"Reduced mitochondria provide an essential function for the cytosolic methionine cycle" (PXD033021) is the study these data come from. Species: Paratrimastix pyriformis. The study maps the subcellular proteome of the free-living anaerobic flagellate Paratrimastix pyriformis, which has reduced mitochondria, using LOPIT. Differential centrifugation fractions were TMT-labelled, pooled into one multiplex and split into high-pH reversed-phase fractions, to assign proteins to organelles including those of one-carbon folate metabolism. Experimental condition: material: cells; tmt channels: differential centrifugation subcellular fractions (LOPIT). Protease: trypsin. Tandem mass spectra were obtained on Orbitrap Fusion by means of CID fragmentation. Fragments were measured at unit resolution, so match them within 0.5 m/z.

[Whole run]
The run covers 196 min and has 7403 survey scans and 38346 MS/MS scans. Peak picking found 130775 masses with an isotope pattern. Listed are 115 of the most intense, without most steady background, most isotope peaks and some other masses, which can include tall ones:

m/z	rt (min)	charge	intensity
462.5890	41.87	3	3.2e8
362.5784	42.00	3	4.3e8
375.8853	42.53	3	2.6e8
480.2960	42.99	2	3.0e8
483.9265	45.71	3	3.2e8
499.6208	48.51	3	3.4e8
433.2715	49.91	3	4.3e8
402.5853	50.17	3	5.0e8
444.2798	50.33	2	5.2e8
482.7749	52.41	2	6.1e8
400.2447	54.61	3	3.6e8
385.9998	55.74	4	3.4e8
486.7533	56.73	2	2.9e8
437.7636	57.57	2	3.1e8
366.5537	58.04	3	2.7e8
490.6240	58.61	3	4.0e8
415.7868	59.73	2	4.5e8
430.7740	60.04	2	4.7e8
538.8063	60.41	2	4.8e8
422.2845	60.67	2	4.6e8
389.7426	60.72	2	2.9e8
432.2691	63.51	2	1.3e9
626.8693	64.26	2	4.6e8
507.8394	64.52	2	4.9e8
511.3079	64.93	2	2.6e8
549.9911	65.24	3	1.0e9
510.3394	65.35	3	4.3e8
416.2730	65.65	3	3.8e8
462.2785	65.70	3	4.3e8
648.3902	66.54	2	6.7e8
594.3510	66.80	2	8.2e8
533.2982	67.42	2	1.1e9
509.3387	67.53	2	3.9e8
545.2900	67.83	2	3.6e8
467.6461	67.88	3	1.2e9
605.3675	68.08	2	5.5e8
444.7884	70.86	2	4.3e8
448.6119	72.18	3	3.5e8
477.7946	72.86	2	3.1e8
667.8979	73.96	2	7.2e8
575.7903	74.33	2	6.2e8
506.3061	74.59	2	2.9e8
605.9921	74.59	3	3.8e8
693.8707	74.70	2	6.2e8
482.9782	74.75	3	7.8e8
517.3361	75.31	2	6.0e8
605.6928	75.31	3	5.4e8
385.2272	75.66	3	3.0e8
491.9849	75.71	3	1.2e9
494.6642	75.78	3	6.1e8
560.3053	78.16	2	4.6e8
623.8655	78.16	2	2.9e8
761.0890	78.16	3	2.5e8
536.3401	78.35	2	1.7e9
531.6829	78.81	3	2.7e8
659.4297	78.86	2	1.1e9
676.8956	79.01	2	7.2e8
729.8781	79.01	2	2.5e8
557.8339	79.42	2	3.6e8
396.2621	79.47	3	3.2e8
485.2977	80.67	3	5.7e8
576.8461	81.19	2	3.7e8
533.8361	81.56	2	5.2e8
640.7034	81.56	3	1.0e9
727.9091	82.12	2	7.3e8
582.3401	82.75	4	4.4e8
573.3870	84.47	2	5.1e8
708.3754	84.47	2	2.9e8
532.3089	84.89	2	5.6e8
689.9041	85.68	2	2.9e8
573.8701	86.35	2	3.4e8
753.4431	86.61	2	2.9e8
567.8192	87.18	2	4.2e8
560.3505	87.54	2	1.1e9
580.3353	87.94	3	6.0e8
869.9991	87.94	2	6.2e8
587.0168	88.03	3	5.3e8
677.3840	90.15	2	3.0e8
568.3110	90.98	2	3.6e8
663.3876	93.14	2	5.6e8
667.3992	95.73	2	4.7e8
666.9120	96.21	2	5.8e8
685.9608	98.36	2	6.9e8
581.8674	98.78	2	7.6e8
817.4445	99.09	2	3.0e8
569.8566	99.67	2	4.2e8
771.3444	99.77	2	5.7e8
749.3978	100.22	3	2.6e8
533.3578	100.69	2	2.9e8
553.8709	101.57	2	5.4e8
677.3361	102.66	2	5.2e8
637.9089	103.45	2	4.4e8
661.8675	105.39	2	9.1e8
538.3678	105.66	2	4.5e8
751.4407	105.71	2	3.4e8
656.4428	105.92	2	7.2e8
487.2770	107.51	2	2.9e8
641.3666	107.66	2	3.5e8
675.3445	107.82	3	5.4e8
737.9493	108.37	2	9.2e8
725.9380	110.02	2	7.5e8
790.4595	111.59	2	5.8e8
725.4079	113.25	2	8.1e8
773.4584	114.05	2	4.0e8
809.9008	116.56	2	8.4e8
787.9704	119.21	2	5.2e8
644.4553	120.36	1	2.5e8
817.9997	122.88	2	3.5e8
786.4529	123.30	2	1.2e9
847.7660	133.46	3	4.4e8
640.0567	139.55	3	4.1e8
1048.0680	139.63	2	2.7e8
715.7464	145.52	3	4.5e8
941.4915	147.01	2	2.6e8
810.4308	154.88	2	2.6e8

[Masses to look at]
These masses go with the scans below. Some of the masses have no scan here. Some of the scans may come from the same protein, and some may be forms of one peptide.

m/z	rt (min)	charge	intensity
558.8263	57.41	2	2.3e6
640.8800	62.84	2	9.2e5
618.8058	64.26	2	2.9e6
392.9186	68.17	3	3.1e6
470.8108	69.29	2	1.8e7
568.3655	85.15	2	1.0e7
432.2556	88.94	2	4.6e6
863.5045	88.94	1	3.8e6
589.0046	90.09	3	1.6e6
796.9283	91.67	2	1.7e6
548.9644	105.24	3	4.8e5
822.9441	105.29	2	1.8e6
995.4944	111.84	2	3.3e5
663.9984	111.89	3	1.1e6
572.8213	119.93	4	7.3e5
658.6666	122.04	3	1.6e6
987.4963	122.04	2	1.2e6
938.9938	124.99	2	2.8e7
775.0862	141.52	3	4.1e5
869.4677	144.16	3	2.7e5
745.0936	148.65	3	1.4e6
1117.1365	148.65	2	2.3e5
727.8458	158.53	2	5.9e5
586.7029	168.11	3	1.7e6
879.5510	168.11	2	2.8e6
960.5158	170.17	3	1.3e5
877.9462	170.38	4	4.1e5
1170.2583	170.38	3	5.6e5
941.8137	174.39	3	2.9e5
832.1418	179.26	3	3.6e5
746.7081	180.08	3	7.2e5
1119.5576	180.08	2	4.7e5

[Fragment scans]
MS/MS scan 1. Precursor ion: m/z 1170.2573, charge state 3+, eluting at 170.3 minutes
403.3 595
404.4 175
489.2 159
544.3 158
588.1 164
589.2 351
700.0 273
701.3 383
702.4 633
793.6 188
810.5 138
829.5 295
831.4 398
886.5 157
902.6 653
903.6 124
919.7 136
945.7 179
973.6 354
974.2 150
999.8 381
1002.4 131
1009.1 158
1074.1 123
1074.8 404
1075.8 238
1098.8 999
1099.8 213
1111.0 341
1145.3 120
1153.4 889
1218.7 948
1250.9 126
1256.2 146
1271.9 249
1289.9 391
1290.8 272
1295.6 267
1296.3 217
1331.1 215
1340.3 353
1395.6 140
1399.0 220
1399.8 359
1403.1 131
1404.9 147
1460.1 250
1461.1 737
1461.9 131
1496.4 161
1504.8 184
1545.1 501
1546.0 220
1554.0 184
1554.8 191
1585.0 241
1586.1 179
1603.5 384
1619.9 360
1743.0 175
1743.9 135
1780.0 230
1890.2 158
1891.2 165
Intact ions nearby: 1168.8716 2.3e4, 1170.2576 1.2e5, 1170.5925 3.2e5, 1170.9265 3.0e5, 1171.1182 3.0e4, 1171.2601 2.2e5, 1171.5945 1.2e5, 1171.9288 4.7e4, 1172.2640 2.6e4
Putative peptide: (+229.16)-GSDVIGAGLVANDWSAFC(+57.02)GLNTTAAELSVVER
Posterior probability: 99%
Fragment assignments: y3 at 403.3, y3 isotope at 404.4, b3 at 489.2, y5 at 589.2, b13++ at 700.0, y6 at 702.4, y15++ at 810.5, b7 at 829.5, y7 at 831.4, b8 at 886.5, y8 at 902.6, y8 isotope at 903.6, y17++ at 919.7, b17++ at 945.7, y9 at 973.6, b9 at 999.8, y10 at 1074.8, y10 isotope at 1075.8, b10 at 1098.8, b10 isotope at 1099.8, b20++ at 1111.0, y12-H2O at 1271.9, y12 at 1289.9, y12 isotope at 1290.8, b13 at 1399.0, y13 at 1403.1, y14 at 1460.1, b27++ at 1461.1, b29-H2O++ at 1545.1, b29++ at 1554.0, b14 at 1585.0, b14 isotope at 1586.1, b30++ at 1603.5, y15 at 1619.9, b16 at 1743.0, b16 isotope at 1743.9, b17 at 1890.2, b17 isotope at 1891.2

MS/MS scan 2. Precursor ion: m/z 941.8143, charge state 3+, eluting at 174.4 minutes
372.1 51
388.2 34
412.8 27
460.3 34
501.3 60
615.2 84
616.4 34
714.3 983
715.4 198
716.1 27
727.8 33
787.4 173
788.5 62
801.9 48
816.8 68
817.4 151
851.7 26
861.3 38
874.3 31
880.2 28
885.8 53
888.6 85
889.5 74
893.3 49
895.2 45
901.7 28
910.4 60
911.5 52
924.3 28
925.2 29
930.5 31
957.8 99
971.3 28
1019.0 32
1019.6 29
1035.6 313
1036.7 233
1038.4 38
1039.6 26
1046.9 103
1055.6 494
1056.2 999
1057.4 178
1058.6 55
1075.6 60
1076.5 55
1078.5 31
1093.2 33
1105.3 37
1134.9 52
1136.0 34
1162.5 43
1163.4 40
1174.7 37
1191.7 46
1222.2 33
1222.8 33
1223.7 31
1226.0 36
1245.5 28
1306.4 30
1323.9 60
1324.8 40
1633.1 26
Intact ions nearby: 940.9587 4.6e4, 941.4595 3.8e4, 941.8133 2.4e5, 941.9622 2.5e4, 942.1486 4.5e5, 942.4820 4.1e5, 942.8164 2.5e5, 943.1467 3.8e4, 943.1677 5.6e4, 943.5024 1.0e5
Putative peptide: (+42.01)-AEEENVPVPALPEGQSVFTPMVATLR
Posterior probability: 90%
Fragment assignments: b3 at 372.1, y4 at 460.3, b4 at 501.3, b5 at 615.2, b5 isotope at 616.4, b6 at 714.3, b6 isotope at 715.4, y7 at 787.4, y7 isotope at 788.5, b15++ at 801.9, y8 at 888.6, b8 at 910.4, y18++ at 957.8, y9 at 1035.6, y9 isotope at 1036.7, y20-H2O++ or y20-NH3++ at 1046.9, y20++ at 1055.6, b10 at 1078.5, y21++ at 1105.3, b11 at 1191.7

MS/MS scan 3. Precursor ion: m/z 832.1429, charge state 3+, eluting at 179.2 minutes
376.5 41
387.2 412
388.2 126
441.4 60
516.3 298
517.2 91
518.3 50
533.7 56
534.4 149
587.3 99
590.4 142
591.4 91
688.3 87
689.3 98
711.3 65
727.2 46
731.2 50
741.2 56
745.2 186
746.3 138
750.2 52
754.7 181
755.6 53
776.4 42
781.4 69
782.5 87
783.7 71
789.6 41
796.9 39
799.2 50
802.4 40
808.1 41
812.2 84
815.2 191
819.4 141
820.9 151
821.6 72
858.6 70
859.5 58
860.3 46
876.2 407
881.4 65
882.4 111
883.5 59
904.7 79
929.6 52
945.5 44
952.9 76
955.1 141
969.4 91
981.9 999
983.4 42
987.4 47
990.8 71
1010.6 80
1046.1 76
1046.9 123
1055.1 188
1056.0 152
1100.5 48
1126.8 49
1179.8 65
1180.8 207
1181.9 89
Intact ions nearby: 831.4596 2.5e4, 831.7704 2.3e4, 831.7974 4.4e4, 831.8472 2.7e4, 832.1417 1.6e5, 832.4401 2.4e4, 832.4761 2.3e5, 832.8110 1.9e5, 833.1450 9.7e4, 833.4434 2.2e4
Putative peptide: (+229.16)-ALLLAAVQGISQLELGTAEPDR
Posterior probability: 99%
Fragment assignments: y3 at 387.2, y3 isotope at 388.2, y4 at 516.3, y4 isotope at 517.2, y5 at 587.3, b10++ at 590.4, y6 at 688.3, y7 at 745.2, b13++ at 754.7, b6 at 782.5, b14++ at 819.4, y8 at 858.6, y9-H2O at 969.4, y9 at 987.4, b19++ at 1055.1, y10 at 1100.5, b10 at 1179.8

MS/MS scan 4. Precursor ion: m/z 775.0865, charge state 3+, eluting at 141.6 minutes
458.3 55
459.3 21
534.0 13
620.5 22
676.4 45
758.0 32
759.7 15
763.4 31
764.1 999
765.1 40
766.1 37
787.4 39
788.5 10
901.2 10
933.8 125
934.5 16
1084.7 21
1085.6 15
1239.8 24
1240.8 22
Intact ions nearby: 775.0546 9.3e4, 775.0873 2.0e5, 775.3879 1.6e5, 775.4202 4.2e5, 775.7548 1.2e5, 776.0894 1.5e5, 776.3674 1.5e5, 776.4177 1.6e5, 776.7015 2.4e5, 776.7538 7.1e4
Putative peptide: (+229.16)-GGQMLAPSIPEGALSNIPWR
Posterior probability: 60%
Fragment assignments: y3 at 458.3, y3 isotope at 459.3, y11++ at 620.5, b6 at 787.4, b6 isotope at 788.5, b17++ at 933.8, b9 at 1084.7, b9 isotope at 1085.6, y11 at 1239.8, y11 isotope at 1240.8

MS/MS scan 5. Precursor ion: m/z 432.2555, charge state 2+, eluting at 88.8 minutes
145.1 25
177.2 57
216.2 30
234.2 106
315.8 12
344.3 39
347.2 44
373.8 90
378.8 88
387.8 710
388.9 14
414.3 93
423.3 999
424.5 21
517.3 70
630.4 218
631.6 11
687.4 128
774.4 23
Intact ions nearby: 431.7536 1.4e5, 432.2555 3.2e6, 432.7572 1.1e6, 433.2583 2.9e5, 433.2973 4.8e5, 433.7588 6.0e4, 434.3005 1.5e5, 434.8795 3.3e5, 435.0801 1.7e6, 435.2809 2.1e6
Putative peptide: (+229.16)-SSLLGSA
Posterior probability: 90%
Fragment assignments: y2 at 177.2, y3-H2O at 216.2, y3 at 234.2, y4 at 347.2, precursor-H2O++ at 423.3, b3 at 517.3, b4 at 630.4, b4 isotope at 631.6, b5 at 687.4, b6 at 774.4

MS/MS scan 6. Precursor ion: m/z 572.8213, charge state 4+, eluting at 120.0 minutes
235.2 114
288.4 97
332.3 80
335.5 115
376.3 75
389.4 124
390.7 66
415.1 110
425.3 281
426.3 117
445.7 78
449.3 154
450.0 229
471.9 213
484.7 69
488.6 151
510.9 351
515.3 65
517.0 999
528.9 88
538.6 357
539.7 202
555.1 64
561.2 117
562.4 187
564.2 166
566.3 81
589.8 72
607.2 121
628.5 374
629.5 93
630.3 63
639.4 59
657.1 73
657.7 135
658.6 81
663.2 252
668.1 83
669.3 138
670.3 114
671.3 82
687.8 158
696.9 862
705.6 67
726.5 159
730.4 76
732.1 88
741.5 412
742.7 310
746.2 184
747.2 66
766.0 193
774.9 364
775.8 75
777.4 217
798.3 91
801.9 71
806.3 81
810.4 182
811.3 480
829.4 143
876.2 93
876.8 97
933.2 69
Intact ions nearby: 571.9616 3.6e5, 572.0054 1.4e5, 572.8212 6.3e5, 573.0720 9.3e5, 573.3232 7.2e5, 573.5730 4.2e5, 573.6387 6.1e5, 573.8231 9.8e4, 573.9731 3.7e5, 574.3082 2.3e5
Putative peptide: (+229.16)-N(+0.98)GLLLPHTVTDVEMLHLR
Posterior probability: 98%
Fragment assignments: y2 at 288.4, y5++ at 335.5, y3 at 425.3, b7++ at 488.6, b3 at 515.3, y13+++ at 517.0, y4 at 538.6, y10++ at 607.2, b4 at 628.5, b4 isotope at 629.5, y11++ at 657.7, y5 at 669.3, b5 at 741.5, b12++ at 746.2, y6 at 798.3, b14++ at 876.2

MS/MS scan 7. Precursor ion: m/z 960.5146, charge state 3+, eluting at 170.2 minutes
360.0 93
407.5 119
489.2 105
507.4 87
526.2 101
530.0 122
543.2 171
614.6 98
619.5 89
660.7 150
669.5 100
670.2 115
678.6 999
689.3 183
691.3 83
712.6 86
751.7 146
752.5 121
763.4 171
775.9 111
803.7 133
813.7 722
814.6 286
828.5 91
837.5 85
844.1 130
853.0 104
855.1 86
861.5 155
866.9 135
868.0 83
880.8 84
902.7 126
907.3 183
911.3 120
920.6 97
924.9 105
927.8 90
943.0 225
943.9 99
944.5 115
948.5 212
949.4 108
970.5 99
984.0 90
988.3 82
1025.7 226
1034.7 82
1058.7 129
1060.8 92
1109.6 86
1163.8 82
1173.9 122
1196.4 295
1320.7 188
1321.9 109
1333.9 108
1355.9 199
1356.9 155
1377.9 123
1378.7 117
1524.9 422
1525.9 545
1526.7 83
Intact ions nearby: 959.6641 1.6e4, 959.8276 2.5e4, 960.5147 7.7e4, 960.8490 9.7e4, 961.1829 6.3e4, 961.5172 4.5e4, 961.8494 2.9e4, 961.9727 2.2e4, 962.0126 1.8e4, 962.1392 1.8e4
Putative peptide: (+229.16)-QILDEMVDFGFPNTTEPNILK(+229.16)
Posterior probability: 90%
Fragment assignments: y5++ at 407.5, y10++ at 678.6, y5 at 813.7, y5 isotope at 814.6, b5 at 828.5, b7 at 1058.7, b8 at 1173.9, b19++ or y19-H2O++ at 1196.4, b9 at 1320.7, b9 isotope at 1321.9, y10 at 1355.9, y10 isotope at 1356.9, b10 at 1377.9, b10 isotope at 1378.7, b11 at 1524.9

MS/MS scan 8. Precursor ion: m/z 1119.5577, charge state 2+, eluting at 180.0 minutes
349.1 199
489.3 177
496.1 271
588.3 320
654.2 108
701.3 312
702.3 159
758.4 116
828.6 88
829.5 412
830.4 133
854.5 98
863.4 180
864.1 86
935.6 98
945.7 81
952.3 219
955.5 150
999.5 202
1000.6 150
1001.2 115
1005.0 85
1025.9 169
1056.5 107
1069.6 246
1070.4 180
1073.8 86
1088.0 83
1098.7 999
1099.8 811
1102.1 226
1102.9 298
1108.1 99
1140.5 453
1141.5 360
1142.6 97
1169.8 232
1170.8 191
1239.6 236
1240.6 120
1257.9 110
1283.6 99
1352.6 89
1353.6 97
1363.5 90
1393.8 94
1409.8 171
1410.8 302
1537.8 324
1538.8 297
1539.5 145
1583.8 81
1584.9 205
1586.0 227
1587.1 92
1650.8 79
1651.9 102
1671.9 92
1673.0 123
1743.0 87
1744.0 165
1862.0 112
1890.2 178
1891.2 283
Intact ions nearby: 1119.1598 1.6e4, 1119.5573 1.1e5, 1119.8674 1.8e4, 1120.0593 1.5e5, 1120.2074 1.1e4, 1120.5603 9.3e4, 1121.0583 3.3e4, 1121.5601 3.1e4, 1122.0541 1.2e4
Against scan 1, this peptide measures about 1270.65 Da lighter. Shared peaks include scan 1's b3, b7, b9, b10, b14, b16 and b17. Shifted by that mass: scan 1's y15 to 349.1 (y3 here).
Putative peptide: (+229.16)-GSDVIGAGLVANDWSAFC(+57.02)GL
Posterior probability: 99%
Fragment assignments: y3 at 349.1, b3 at 489.3, y4 at 496.1, b4 at 588.3, y6 at 654.2, b5 at 701.3, b5 isotope at 702.3, b6 at 758.4, b7 at 829.5, b7 isotope at 830.4, y8 at 955.5, b9 at 999.5, b9 isotope at 1000.6, y9 at 1069.6, y9 isotope at 1070.4, b10 at 1098.7, b10 isotope at 1099.8, y10 at 1140.5, y10 isotope at 1141.5, b11 at 1169.8, b11 isotope at 1170.8, y11 at 1239.6, y11 isotope at 1240.6, b12 at 1283.6, y12 at 1352.6, y13 at 1409.8, y15 at 1537.8, y15 isotope at 1538.8, b14 at 1584.9, b14 isotope at 1586.0, y16 at 1650.8, b15 at 1671.9, b16 at 1743.0, a17 at 1862.0, b17 at 1890.2

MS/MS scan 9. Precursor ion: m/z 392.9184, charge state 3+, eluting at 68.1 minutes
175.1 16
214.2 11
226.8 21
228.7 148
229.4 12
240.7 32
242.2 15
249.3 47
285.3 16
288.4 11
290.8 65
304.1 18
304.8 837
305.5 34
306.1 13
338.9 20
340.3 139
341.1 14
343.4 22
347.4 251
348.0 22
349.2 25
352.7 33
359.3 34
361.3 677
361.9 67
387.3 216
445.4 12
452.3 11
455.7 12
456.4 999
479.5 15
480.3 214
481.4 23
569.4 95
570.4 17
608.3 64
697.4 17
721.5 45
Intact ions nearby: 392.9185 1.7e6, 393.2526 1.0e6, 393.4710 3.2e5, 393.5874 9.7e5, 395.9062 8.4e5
Putative peptide: (+229.16)-LHQLPALR
Posterior probability: 99%
Fragment assignments: y4++ at 228.7, b2++ at 240.7, b3++ at 304.8, y6-H2O++ at 340.3, b1 at 343.4, y6++ at 349.2, y3 at 359.3, b4++ at 361.3, precursor-H2O+++ at 387.3, y4 at 456.4, b2 at 480.3, b2 isotope at 481.4, y5 at 569.4, y5 isotope at 570.4, b3 at 608.3, b4 at 721.5

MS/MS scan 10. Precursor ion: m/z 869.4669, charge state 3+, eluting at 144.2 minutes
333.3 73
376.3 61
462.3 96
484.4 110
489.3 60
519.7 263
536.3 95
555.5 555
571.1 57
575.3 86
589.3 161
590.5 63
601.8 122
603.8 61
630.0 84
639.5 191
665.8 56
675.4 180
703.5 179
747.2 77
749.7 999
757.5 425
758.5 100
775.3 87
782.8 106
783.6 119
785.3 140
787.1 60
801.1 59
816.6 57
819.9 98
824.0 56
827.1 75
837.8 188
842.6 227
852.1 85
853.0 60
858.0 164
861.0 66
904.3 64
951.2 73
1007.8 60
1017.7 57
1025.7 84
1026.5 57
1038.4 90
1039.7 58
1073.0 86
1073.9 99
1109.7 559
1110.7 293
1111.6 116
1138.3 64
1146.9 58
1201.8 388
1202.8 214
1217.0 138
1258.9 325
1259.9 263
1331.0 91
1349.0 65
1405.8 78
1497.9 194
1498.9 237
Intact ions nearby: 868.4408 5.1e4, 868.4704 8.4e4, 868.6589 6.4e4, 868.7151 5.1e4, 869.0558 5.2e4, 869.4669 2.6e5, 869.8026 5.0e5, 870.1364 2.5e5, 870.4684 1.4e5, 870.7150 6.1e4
Putative peptide: (+229.16)-EETPALPAAPAAGPSLESILEASR
Posterior probability: 99%
Fragment assignments: y3 at 333.3, y4 at 462.3, b7++ at 484.4, b9++ at 555.5, y5 at 575.3, b3 at 589.3, y12++ at 630.0, b11++ at 639.5, b13++ at 703.5, y15++ at 749.7, b5 at 757.5, y16++ at 785.3, a6 at 842.6, b16++ at 852.1, b18-H2O++ at 951.2, b19-H2O++ at 1007.8, y9 at 1017.7, b20++ at 1073.0, b9 at 1109.7, b9 isotope at 1110.7, y11 at 1201.8, y11 isotope at 1202.8, b23++ at 1217.0, y12 at 1258.9, y12 isotope at 1259.9, b12 at 1349.0, b13 at 1405.8, y15 at 1497.9

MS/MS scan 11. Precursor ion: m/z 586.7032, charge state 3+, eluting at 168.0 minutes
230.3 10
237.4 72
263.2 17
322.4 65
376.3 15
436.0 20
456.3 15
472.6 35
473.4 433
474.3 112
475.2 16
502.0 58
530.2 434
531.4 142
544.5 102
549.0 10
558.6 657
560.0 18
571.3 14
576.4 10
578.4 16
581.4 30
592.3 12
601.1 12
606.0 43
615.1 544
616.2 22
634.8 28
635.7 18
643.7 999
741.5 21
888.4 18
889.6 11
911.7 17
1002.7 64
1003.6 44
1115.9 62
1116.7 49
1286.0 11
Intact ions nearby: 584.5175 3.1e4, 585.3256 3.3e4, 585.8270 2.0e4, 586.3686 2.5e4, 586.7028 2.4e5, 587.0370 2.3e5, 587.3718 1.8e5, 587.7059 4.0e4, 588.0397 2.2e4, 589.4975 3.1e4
Putative peptide: (+229.16)-LLN(+0.98)GLFNIIGPK(+229.16)
Posterior probability: 95%
Fragment assignments: y2++ at 237.4, y4++ at 322.4, y2 at 473.4, y2 isotope at 474.3, b7++ at 502.0, y3 at 530.2, y3 isotope at 531.4, b8++ at 558.6, b9-H2O++ at 606.0, b9++ at 615.1, b10++ or y4 at 643.7, b5 at 741.5, b7 at 1002.7, b7 isotope at 1003.6, b8 at 1115.9, b8 isotope at 1116.7

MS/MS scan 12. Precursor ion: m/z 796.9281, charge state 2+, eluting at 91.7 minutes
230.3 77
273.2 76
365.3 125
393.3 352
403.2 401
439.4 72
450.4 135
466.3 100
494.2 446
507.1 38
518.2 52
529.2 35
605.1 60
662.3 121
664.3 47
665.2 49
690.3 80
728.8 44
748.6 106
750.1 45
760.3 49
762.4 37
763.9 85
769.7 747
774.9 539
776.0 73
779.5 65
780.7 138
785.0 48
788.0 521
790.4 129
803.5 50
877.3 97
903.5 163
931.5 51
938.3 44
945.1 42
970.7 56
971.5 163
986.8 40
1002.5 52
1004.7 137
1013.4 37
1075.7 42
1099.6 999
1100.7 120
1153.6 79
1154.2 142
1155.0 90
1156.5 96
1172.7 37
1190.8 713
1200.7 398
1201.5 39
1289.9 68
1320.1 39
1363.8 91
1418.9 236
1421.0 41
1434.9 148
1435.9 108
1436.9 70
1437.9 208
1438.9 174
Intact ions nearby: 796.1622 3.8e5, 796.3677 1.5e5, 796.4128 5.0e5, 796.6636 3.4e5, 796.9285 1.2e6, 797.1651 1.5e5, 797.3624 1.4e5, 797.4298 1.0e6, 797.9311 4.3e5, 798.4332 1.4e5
Putative peptide: (+229.16)-YTPAQLTADVER
Posterior probability: 99%
Fragment assignments: a1 at 365.3, b1 at 393.3, y3 at 403.2, a2 at 466.3, b2 at 494.2, y4 at 518.2, b4 at 662.3, y6 at 690.3, a5 at 762.4, precursor-H2O++ at 788.0, b5 at 790.4, y7 at 803.5, b6 at 903.5, y8 at 931.5, b7-H2O at 986.8, y9 at 1002.5, b7 at 1004.7, b8 at 1075.7, y10 at 1099.6, y10 isotope at 1100.7, b9-H2O at 1172.7, b9 at 1190.8, y11 at 1200.7, b10 at 1289.9, b11 at 1418.9

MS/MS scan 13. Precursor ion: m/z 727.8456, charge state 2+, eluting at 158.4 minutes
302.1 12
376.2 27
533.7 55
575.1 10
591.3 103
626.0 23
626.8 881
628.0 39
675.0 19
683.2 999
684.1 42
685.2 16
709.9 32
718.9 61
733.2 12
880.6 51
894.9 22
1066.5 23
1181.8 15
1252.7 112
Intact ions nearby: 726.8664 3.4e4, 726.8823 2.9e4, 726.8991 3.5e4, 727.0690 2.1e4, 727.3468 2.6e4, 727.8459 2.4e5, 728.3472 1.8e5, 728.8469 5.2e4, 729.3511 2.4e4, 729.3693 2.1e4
Putative peptide: (+229.16)-VC(+57.02)DEFWDALA
Posterior probability: 90%
Fragment assignments: precursor-H2O++ at 718.9, b5 at 880.6, b6 at 1066.5, b8 at 1252.7

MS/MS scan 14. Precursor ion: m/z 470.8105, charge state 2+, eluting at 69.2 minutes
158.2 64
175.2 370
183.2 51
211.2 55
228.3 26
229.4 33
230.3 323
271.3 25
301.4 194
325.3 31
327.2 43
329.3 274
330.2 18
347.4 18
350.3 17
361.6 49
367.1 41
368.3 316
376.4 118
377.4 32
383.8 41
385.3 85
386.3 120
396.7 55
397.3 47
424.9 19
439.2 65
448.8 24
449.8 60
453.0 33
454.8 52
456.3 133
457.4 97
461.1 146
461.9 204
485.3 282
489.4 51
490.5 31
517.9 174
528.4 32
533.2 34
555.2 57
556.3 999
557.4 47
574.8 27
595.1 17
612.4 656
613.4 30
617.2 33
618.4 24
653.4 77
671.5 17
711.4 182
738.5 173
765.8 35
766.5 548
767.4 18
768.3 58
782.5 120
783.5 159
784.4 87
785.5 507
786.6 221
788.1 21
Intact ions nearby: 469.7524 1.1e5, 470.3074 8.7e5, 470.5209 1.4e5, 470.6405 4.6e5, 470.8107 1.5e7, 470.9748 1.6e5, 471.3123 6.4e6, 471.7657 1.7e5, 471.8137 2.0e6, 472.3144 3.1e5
Putative peptide: (+229.16)-VGVAPLR
Posterior probability: 95%
Fragment assignments: y1-NH3 at 158.2, y1 at 175.2, y2-NH3 at 271.3, a1 at 301.4, b1 at 329.3, b2-H2O at 368.3, y3 at 385.3, b2 at 386.3, y4-NH3 at 439.2, y4 at 456.3, precursor-H2O++ at 461.9, b3 at 485.3, a4 at 528.4, b4 at 556.3, b4 isotope at 557.4, y6 at 612.4, y6 isotope at 613.4, b5 at 653.4, a6 at 738.5, b6 at 766.5, b6 isotope at 767.4

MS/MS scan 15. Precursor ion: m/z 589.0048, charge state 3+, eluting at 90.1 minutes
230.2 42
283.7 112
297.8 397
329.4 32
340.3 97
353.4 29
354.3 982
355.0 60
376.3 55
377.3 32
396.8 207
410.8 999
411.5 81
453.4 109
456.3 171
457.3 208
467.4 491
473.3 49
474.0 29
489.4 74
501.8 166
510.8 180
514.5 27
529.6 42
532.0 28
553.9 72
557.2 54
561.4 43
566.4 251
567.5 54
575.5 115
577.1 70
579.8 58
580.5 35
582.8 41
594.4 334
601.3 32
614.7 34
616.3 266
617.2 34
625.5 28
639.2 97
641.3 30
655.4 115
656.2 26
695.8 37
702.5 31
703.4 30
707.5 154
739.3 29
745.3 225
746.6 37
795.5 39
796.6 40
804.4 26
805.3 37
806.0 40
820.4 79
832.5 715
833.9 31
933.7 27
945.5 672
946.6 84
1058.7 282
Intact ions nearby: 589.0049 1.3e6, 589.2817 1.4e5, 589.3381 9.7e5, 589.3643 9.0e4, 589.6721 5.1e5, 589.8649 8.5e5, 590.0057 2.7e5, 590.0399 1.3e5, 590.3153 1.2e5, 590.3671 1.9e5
Putative peptide: (+229.16)-VQHLIISEC(+57.02)PALR
Posterior probability: 99%
Fragment assignments: b3++ at 297.8, b1 at 329.4, b4++ at 354.3, b5++ at 410.8, y4 at 456.3, b2 at 457.3, b6++ at 467.4, y8++ at 473.3, b7-H2O++ at 501.8, b7++ at 510.8, a3 or b8-H2O++ at 566.4, b8++ at 575.5, b3 at 594.4, y5 at 616.3, y5 isotope at 617.2, b4 at 707.5, b11++ at 739.3, y6 at 745.3, y7 at 832.5, b6 at 933.7, y8 at 945.5, y8 isotope at 946.6, y9 at 1058.7

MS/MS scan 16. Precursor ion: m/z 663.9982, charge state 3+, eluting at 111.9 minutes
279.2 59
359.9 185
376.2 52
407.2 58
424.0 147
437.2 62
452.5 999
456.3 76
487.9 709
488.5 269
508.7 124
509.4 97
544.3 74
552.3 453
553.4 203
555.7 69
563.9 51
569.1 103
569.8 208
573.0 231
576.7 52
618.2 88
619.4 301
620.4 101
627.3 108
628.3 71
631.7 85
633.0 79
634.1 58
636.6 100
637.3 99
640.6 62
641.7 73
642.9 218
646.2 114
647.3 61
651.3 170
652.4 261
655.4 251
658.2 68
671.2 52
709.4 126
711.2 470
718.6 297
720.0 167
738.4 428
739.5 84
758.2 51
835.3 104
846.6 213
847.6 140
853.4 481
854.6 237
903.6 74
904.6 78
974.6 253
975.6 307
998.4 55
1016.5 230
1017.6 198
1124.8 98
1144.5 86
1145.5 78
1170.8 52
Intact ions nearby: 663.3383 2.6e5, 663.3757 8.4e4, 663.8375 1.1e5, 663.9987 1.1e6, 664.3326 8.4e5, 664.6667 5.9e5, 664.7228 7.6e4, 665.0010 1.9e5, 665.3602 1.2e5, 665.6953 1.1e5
Putative peptide: (+229.16)-LIYVQGAYDSVDDM(+15.99)R
Posterior probability: 99%
Fragment assignments: b5++ at 424.0, y3 at 437.2, b6++ at 452.5, b2 at 456.3, b7++ at 487.9, y8++ at 508.7, y9++ at 544.3, y4 at 552.3, y4 isotope at 553.4, y10-H2O++ at 563.9, b8++ at 569.8, y10++ at 573.0, b3 at 619.4, b3 isotope at 620.4, y5 at 651.3, precursor-H2O+++ at 658.2, b11-H2O++ at 711.2, b4 at 718.6, b11++ at 720.0, y6 at 738.4, y6 isotope at 739.5, b13++ at 835.3, b5 at 846.6, b5 isotope at 847.6, y7 at 853.4, b6 at 903.6, b7 at 974.6, y8-H2O at 998.4, y8 at 1016.5, y10 at 1144.5, y10 isotope at 1145.5

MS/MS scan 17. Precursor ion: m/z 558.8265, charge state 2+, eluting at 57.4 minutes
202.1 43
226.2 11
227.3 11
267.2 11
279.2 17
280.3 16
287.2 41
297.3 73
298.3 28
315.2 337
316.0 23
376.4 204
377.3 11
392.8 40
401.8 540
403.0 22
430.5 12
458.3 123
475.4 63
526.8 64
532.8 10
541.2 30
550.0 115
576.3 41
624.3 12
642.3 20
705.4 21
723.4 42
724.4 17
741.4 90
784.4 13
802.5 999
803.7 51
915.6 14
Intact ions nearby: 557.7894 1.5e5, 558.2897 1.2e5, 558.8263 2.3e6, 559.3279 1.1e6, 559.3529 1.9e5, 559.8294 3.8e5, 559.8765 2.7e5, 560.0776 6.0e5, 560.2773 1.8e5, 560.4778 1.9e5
Putative peptide: NSLPETVK(+229.16)
Posterior probability: 99%
Fragment assignments: b2 at 202.1, a3 at 287.2, b3 at 315.2, y1 at 376.4, y1 isotope at 377.3, y5-H2O++ at 392.8, y5++ at 401.8, y2-NH3 or y6++ at 458.3, y2 at 475.4, b5 at 541.2, precursor-H2O++ at 550.0, y3 at 576.3, b6-H2O at 624.3, b6 at 642.3, y4 at 705.4, b7-H2O at 723.4, b7 at 741.4, y5 at 802.5, y5 isotope at 803.7

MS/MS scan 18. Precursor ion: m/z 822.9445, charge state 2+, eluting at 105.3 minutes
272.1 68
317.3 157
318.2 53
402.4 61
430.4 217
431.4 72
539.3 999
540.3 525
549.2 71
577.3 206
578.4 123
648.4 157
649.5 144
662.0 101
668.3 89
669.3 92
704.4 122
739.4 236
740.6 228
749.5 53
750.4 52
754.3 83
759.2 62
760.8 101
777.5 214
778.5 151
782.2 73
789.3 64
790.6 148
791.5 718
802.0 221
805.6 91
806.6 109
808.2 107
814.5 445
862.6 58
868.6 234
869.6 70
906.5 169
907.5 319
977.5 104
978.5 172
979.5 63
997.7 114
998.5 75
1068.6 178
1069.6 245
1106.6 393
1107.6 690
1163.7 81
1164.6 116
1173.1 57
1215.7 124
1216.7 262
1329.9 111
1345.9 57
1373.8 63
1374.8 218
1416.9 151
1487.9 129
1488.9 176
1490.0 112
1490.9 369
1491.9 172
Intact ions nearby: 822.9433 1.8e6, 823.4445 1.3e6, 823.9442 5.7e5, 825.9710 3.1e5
Putative peptide: (+229.16)-SLFAEEAEGPIPR
Posterior probability: 99%
Fragment assignments: y2 at 272.1, b1 at 317.3, a2 at 402.4, b2 at 430.4, b2 isotope at 431.4, y5 at 539.3, a3 at 549.2, b3 at 577.3, b4 at 648.4, y6 at 668.3, y7 at 739.4, a5 at 749.5, b5 at 777.5, y8 at 868.6, y8 isotope at 869.6, b6 at 906.5, b7 at 977.5, y9 at 997.7, y9 isotope at 998.5, y10 at 1068.6, b8 at 1106.6, b9 at 1163.7, y11 at 1215.7, a11 at 1345.9, b11 at 1373.8

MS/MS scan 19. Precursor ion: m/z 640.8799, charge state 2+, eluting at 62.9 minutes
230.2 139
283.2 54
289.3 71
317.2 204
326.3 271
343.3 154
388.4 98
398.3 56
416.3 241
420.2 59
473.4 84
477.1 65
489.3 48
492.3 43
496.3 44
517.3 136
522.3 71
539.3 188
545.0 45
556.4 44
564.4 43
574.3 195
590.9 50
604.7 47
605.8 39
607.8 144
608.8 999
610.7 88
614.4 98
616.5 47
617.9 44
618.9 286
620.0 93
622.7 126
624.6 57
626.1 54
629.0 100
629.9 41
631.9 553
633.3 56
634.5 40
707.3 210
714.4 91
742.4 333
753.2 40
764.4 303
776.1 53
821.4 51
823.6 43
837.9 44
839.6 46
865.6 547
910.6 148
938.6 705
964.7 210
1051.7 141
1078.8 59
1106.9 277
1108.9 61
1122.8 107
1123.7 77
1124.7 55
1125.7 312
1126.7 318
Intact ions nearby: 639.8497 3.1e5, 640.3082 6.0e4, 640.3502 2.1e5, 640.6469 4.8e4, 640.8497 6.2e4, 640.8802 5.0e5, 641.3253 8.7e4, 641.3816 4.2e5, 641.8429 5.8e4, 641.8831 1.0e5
Putative peptide: (+229.16)-SVTGPAPVPAR
Posterior probability: 99%
Fragment assignments: a1 at 289.3, b1 at 317.2, y3-NH3 at 326.3, y3 at 343.3, a2 at 388.4, b2-H2O at 398.3, b2 at 416.3, a3 at 489.3, b3 at 517.3, y5-NH3 at 522.3, y5 at 539.3, b4-H2O at 556.4, b4 at 574.3, precursor-H2O++ at 631.9, y7 at 707.3, a6 at 714.4, b6 at 742.4, y8 at 764.4, b7-H2O at 821.4, b7 at 839.6, y9 at 865.6, a8 at 910.6, b8 at 938.6, y10 at 964.7, b10 at 1106.9

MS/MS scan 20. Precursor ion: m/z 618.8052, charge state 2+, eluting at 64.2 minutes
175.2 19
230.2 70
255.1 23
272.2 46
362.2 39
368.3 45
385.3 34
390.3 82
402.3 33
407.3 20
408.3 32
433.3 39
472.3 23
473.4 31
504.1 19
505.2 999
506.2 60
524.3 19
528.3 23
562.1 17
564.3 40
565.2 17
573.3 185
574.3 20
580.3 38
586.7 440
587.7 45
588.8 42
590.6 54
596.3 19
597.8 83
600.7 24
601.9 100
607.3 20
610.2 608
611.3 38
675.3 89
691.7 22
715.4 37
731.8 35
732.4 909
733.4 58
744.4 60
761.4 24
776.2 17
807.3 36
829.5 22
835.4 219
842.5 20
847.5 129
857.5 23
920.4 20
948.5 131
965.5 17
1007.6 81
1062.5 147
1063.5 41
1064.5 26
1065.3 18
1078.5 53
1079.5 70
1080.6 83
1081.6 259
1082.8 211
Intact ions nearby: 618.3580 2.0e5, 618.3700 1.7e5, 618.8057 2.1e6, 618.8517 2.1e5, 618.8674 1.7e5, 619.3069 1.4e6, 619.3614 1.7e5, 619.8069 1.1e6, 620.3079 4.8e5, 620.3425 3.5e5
Putative peptide: (+229.16)-C(+57.02)DLGC(+57.02)LNR
Posterior probability: 85%
Fragment assignments: y1 at 175.2, y2-NH3 at 272.2, a1 at 362.2, y3-NH3 at 385.3, b1 at 390.3, y3 at 402.3, b2 at 505.2, b2 isotope at 506.2, precursor-H2O++ at 610.2, b4 at 675.3, y6-NH3 at 715.4, y6 at 732.4, y6 isotope at 733.4, y7-H2O at 829.5, b5 at 835.4, y7 at 847.5, a6 at 920.4, b6 at 948.5, b7 at 1062.5, b7 isotope at 1063.5

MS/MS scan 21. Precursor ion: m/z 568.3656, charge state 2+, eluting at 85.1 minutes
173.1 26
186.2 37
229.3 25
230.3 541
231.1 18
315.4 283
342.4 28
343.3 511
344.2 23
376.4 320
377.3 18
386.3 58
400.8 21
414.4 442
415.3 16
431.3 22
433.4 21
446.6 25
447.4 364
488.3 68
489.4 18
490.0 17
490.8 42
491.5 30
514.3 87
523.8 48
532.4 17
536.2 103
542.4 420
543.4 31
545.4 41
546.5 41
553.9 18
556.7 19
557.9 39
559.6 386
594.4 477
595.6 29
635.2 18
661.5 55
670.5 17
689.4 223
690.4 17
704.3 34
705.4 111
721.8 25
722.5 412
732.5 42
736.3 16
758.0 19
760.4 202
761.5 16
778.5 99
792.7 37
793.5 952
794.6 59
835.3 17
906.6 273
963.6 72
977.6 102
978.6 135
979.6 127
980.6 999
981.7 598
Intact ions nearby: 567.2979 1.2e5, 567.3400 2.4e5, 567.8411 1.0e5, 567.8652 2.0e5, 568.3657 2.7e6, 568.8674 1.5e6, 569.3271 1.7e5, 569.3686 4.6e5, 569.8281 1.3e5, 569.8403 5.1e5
Putative peptide: no peptide assigned

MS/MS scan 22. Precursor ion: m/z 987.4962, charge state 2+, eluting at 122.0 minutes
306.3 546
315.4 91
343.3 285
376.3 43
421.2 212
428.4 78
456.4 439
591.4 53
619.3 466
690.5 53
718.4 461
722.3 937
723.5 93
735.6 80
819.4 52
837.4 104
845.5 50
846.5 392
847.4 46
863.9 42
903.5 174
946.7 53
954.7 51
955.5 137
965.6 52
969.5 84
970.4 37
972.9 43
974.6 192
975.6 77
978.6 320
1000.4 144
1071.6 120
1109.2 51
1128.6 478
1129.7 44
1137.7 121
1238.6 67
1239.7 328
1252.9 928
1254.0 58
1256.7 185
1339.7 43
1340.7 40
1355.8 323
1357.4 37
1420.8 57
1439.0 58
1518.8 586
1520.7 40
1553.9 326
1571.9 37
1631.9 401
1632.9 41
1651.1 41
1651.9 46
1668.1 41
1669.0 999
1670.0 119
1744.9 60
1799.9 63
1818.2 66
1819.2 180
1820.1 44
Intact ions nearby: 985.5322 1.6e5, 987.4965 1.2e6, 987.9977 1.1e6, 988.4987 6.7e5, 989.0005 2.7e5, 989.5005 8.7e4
Relative to scan 16, this peptide measures about 15.99 Da lighter. The peaks in common include scan 16's b2, b3, b4, b5, b6 and b7. Shifted by that mass: scan 16's y3 to 421.2, y6 to 722.3, y7 to 837.4, y8 to 1000.4, y10 to 1128.6.
Putative peptide: (+229.16)-LIYVQGAYDSVDDMR
Posterior probability: 99%
Fragment assignments: y2 at 306.3, a1 at 315.4, b1 at 343.3, y3 at 421.2, a2 at 428.4, b2 at 456.4, a3 at 591.4, b3 at 619.3, a4 at 690.5, b4 at 718.4, y6 at 722.3, y6 isotope at 723.5, y7-H2O at 819.4, y7 at 837.4, b5 at 846.5, b5 isotope at 847.4, b6 at 903.5, a7 at 946.7, b7 at 974.6, b7 isotope at 975.6, precursor-H2O++ at 978.6, y8 at 1000.4, y9 at 1071.6, y10 at 1128.6, y10 isotope at 1129.7, b8 at 1137.7, y11-H2O at 1238.6, b9 at 1252.9, b9 isotope at 1254.0, y11 at 1256.7, b10 at 1339.7, b10 isotope at 1340.7, y12 at 1355.8, b11-H2O at 1420.8, b11 at 1439.0, y13 at 1518.8, b12 at 1553.9, y14 at 1631.9, y14 isotope at 1632.9, b13-NH3 at 1651.9, b13 at 1669.0, b13 isotope at 1670.0, b14 at 1799.9

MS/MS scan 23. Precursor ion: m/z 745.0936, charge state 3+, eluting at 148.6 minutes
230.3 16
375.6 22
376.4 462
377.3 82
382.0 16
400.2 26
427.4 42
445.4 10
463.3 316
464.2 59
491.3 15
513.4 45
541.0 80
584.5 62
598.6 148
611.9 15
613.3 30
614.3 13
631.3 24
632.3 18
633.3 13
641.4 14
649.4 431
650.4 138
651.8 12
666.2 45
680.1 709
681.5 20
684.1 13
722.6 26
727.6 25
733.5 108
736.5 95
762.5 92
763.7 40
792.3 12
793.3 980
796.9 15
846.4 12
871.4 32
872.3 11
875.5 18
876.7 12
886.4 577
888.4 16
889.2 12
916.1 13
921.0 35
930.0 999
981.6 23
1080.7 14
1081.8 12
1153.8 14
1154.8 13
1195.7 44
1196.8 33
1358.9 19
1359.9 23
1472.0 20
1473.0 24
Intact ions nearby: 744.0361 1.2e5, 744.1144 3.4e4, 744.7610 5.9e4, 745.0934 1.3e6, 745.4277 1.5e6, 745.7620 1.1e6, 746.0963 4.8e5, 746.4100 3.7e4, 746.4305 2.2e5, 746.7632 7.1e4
Putative peptide: (+229.16)-AVLAGPDQVDYLIWSK(+229.16)
Posterior probability: 99%
Fragment assignments: y1 at 376.4, y1 isotope at 377.3, b2 at 400.2, b7++ at 427.4, y2 at 463.3, y2 isotope at 464.2, b3 at 513.4, b9++ at 541.0, b4 at 584.5, b10++ at 598.6, y3-H2O at 631.3, y3 at 649.4, y3 isotope at 650.4, b11++ at 680.1, b12-H2O++ at 727.6, b12++ at 736.5, y4 at 762.5, y4 isotope at 763.7, b13++ at 793.3, b14++ at 886.4, b8 at 981.6, b9 at 1080.7, b9 isotope at 1081.8, b10 at 1195.7, b10 isotope at 1196.8

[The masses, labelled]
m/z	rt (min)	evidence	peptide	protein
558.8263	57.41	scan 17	NSLPETVK(+229.16)	EIF6
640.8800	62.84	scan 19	(+229.16)-SVTGPAPVPAR	Ribosomal protein S5 domain 2-type protein (A0ABQ8UFM7)
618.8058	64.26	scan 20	(+229.16)-C(+57.02)DLGC(+57.02)LNR	Ribosomal protein S5 domain 2-type protein (A0ABQ8UFM7)
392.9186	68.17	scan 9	(+229.16)-LHQLPALR	F-box domain-containing protein (A0ABQ8UTB3)
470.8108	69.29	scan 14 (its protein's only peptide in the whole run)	(+229.16)-VGVAPLR	DNA-directed RNA polymerases I (A0ABQ8UQG1) (rests on one peptide)
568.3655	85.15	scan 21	unassigned	-
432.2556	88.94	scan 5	(+229.16)-SSLLGSA	EIF6
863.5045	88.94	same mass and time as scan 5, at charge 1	(+229.16)-SSLLGSA	EIF6
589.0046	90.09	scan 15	(+229.16)-VQHLIISEC(+57.02)PALR	F-box domain-containing protein (A0ABQ8UTB3)
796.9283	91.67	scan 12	(+229.16)-YTPAQLTADVER	F-box domain-containing protein (A0ABQ8UTB3)
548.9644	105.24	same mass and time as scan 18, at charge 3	(+229.16)-SLFAEEAEGPIPR	Glucose-6-phosphate 1-dehydrogenase (A0ABQ8UN60)
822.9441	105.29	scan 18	(+229.16)-SLFAEEAEGPIPR	Glucose-6-phosphate 1-dehydrogenase (A0ABQ8UN60)
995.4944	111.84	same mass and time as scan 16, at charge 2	(+229.16)-LIYVQGAYDSVDDM(+15.99)R	Glucose-6-phosphate 1-dehydrogenase (A0ABQ8UN60)
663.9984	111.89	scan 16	(+229.16)-LIYVQGAYDSVDDM(+15.99)R	Glucose-6-phosphate 1-dehydrogenase (A0ABQ8UN60)
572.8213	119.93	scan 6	(+229.16)-N(+0.98)GLLLPHTVTDVEMLHLR	EIF6
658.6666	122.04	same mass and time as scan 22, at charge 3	(+229.16)-LIYVQGAYDSVDDMR	Glucose-6-phosphate 1-dehydrogenase (A0ABQ8UN60)
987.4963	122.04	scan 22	(+229.16)-LIYVQGAYDSVDDMR	Glucose-6-phosphate 1-dehydrogenase (A0ABQ8UN60)
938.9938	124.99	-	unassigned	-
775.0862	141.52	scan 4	(+229.16)-GGQMLAPSIPEGALSNIPWR (uncertain)	Adaptor protein complex 3 (AP-3) (A0ABQ8UDL5), if the peptide is right
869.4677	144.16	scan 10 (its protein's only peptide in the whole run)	(+229.16)-EETPALPAAPAAGPSLESILEASR	Virilizer N-terminal domain-containing protein (A0ABQ8UEI6) (rests on one peptide)
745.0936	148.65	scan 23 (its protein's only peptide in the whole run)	(+229.16)-AVLAGPDQVDYLIWSK(+229.16)	Uncharacterized protein (A0ABQ8UUE1) (rests on one peptide)
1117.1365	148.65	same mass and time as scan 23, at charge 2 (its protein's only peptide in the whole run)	(+229.16)-AVLAGPDQVDYLIWSK(+229.16)	Uncharacterized protein (A0ABQ8UUE1) (rests on one peptide)
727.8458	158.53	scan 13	(+229.16)-VC(+57.02)DEFWDALA	Adaptor protein complex 3 (AP-3) (A0ABQ8UDL5)
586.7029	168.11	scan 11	(+229.16)-LLN(+0.98)GLFNIIGPK(+229.16)	Glycolipid transfer protein (A0ABQ8UIY4)
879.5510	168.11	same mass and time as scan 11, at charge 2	(+229.16)-LLN(+0.98)GLFNIIGPK(+229.16)	Glycolipid transfer protein (A0ABQ8UIY4)
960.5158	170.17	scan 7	(+229.16)-QILDEMVDFGFPNTTEPNILK(+229.16)	Adaptor protein complex 3 (AP-3) (A0ABQ8UDL5)
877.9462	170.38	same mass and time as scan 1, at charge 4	(+229.16)-GSDVIGAGLVANDWSAFC(+57.02)GLNTTAAELSVVER	EIF6
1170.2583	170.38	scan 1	(+229.16)-GSDVIGAGLVANDWSAFC(+57.02)GLNTTAAELSVVER	EIF6
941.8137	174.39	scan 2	(+42.01)-AEEENVPVPALPEGQSVFTPMVATLR	Glycolipid transfer protein (A0ABQ8UIY4)
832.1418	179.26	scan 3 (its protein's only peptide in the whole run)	(+229.16)-ALLLAAVQGISQLELGTAEPDR	Cullin N-terminal domain-containing protein (A0ABQ8UTB6) (rests on one peptide)
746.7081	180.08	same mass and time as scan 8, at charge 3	(+229.16)-GSDVIGAGLVANDWSAFC(+57.02)GL	EIF6
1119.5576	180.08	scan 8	(+229.16)-GSDVIGAGLVANDWSAFC(+57.02)GL	EIF6

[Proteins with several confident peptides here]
- Scans 1, 5, 6, 8 and 17: 5 peptides of Eukaryotic translation initiation factor 6 (EIF6, A0ABQ8UQ46). These scans cover residues 67-92, 188-219 and 237-243 of its 243 residues.
- Scans 2 and 11: 2 peptides of Glycolipid transfer protein (PAPYR_5931, A0ABQ8UIY4). These scans cover residues 2-27 and 47-58 of its 346 residues.
- Scans 7 and 13: 2 peptides of Adaptor protein complex 3 (AP-3) (PAPYR_9613, A0ABQ8UDL5). These scans cover residues 27-36 and 115-135 of its 484 residues. Scan 4 may belong here too.
- Scans 9, 12 and 15: 3 peptides of F-box domain-containing protein (PAPYR_993, A0ABQ8UTB3). These scans cover residues 693-704, 869-881 and 925-932 of its 1094 residues.
- Scans 16, 18 and 22: 2 peptides of Glucose-6-phosphate 1-dehydrogenase (PAPYR_3263, A0ABQ8UN60). These scans cover residues 659-673 and 933-945 of its 1077 residues.
- Scans 19 and 20: 2 peptides of Ribosomal protein S5 domain 2-type protein (PAPYR_6352, A0ABQ8UFM7). These scans cover residues 7-14 and 31-41 of its 248 residues.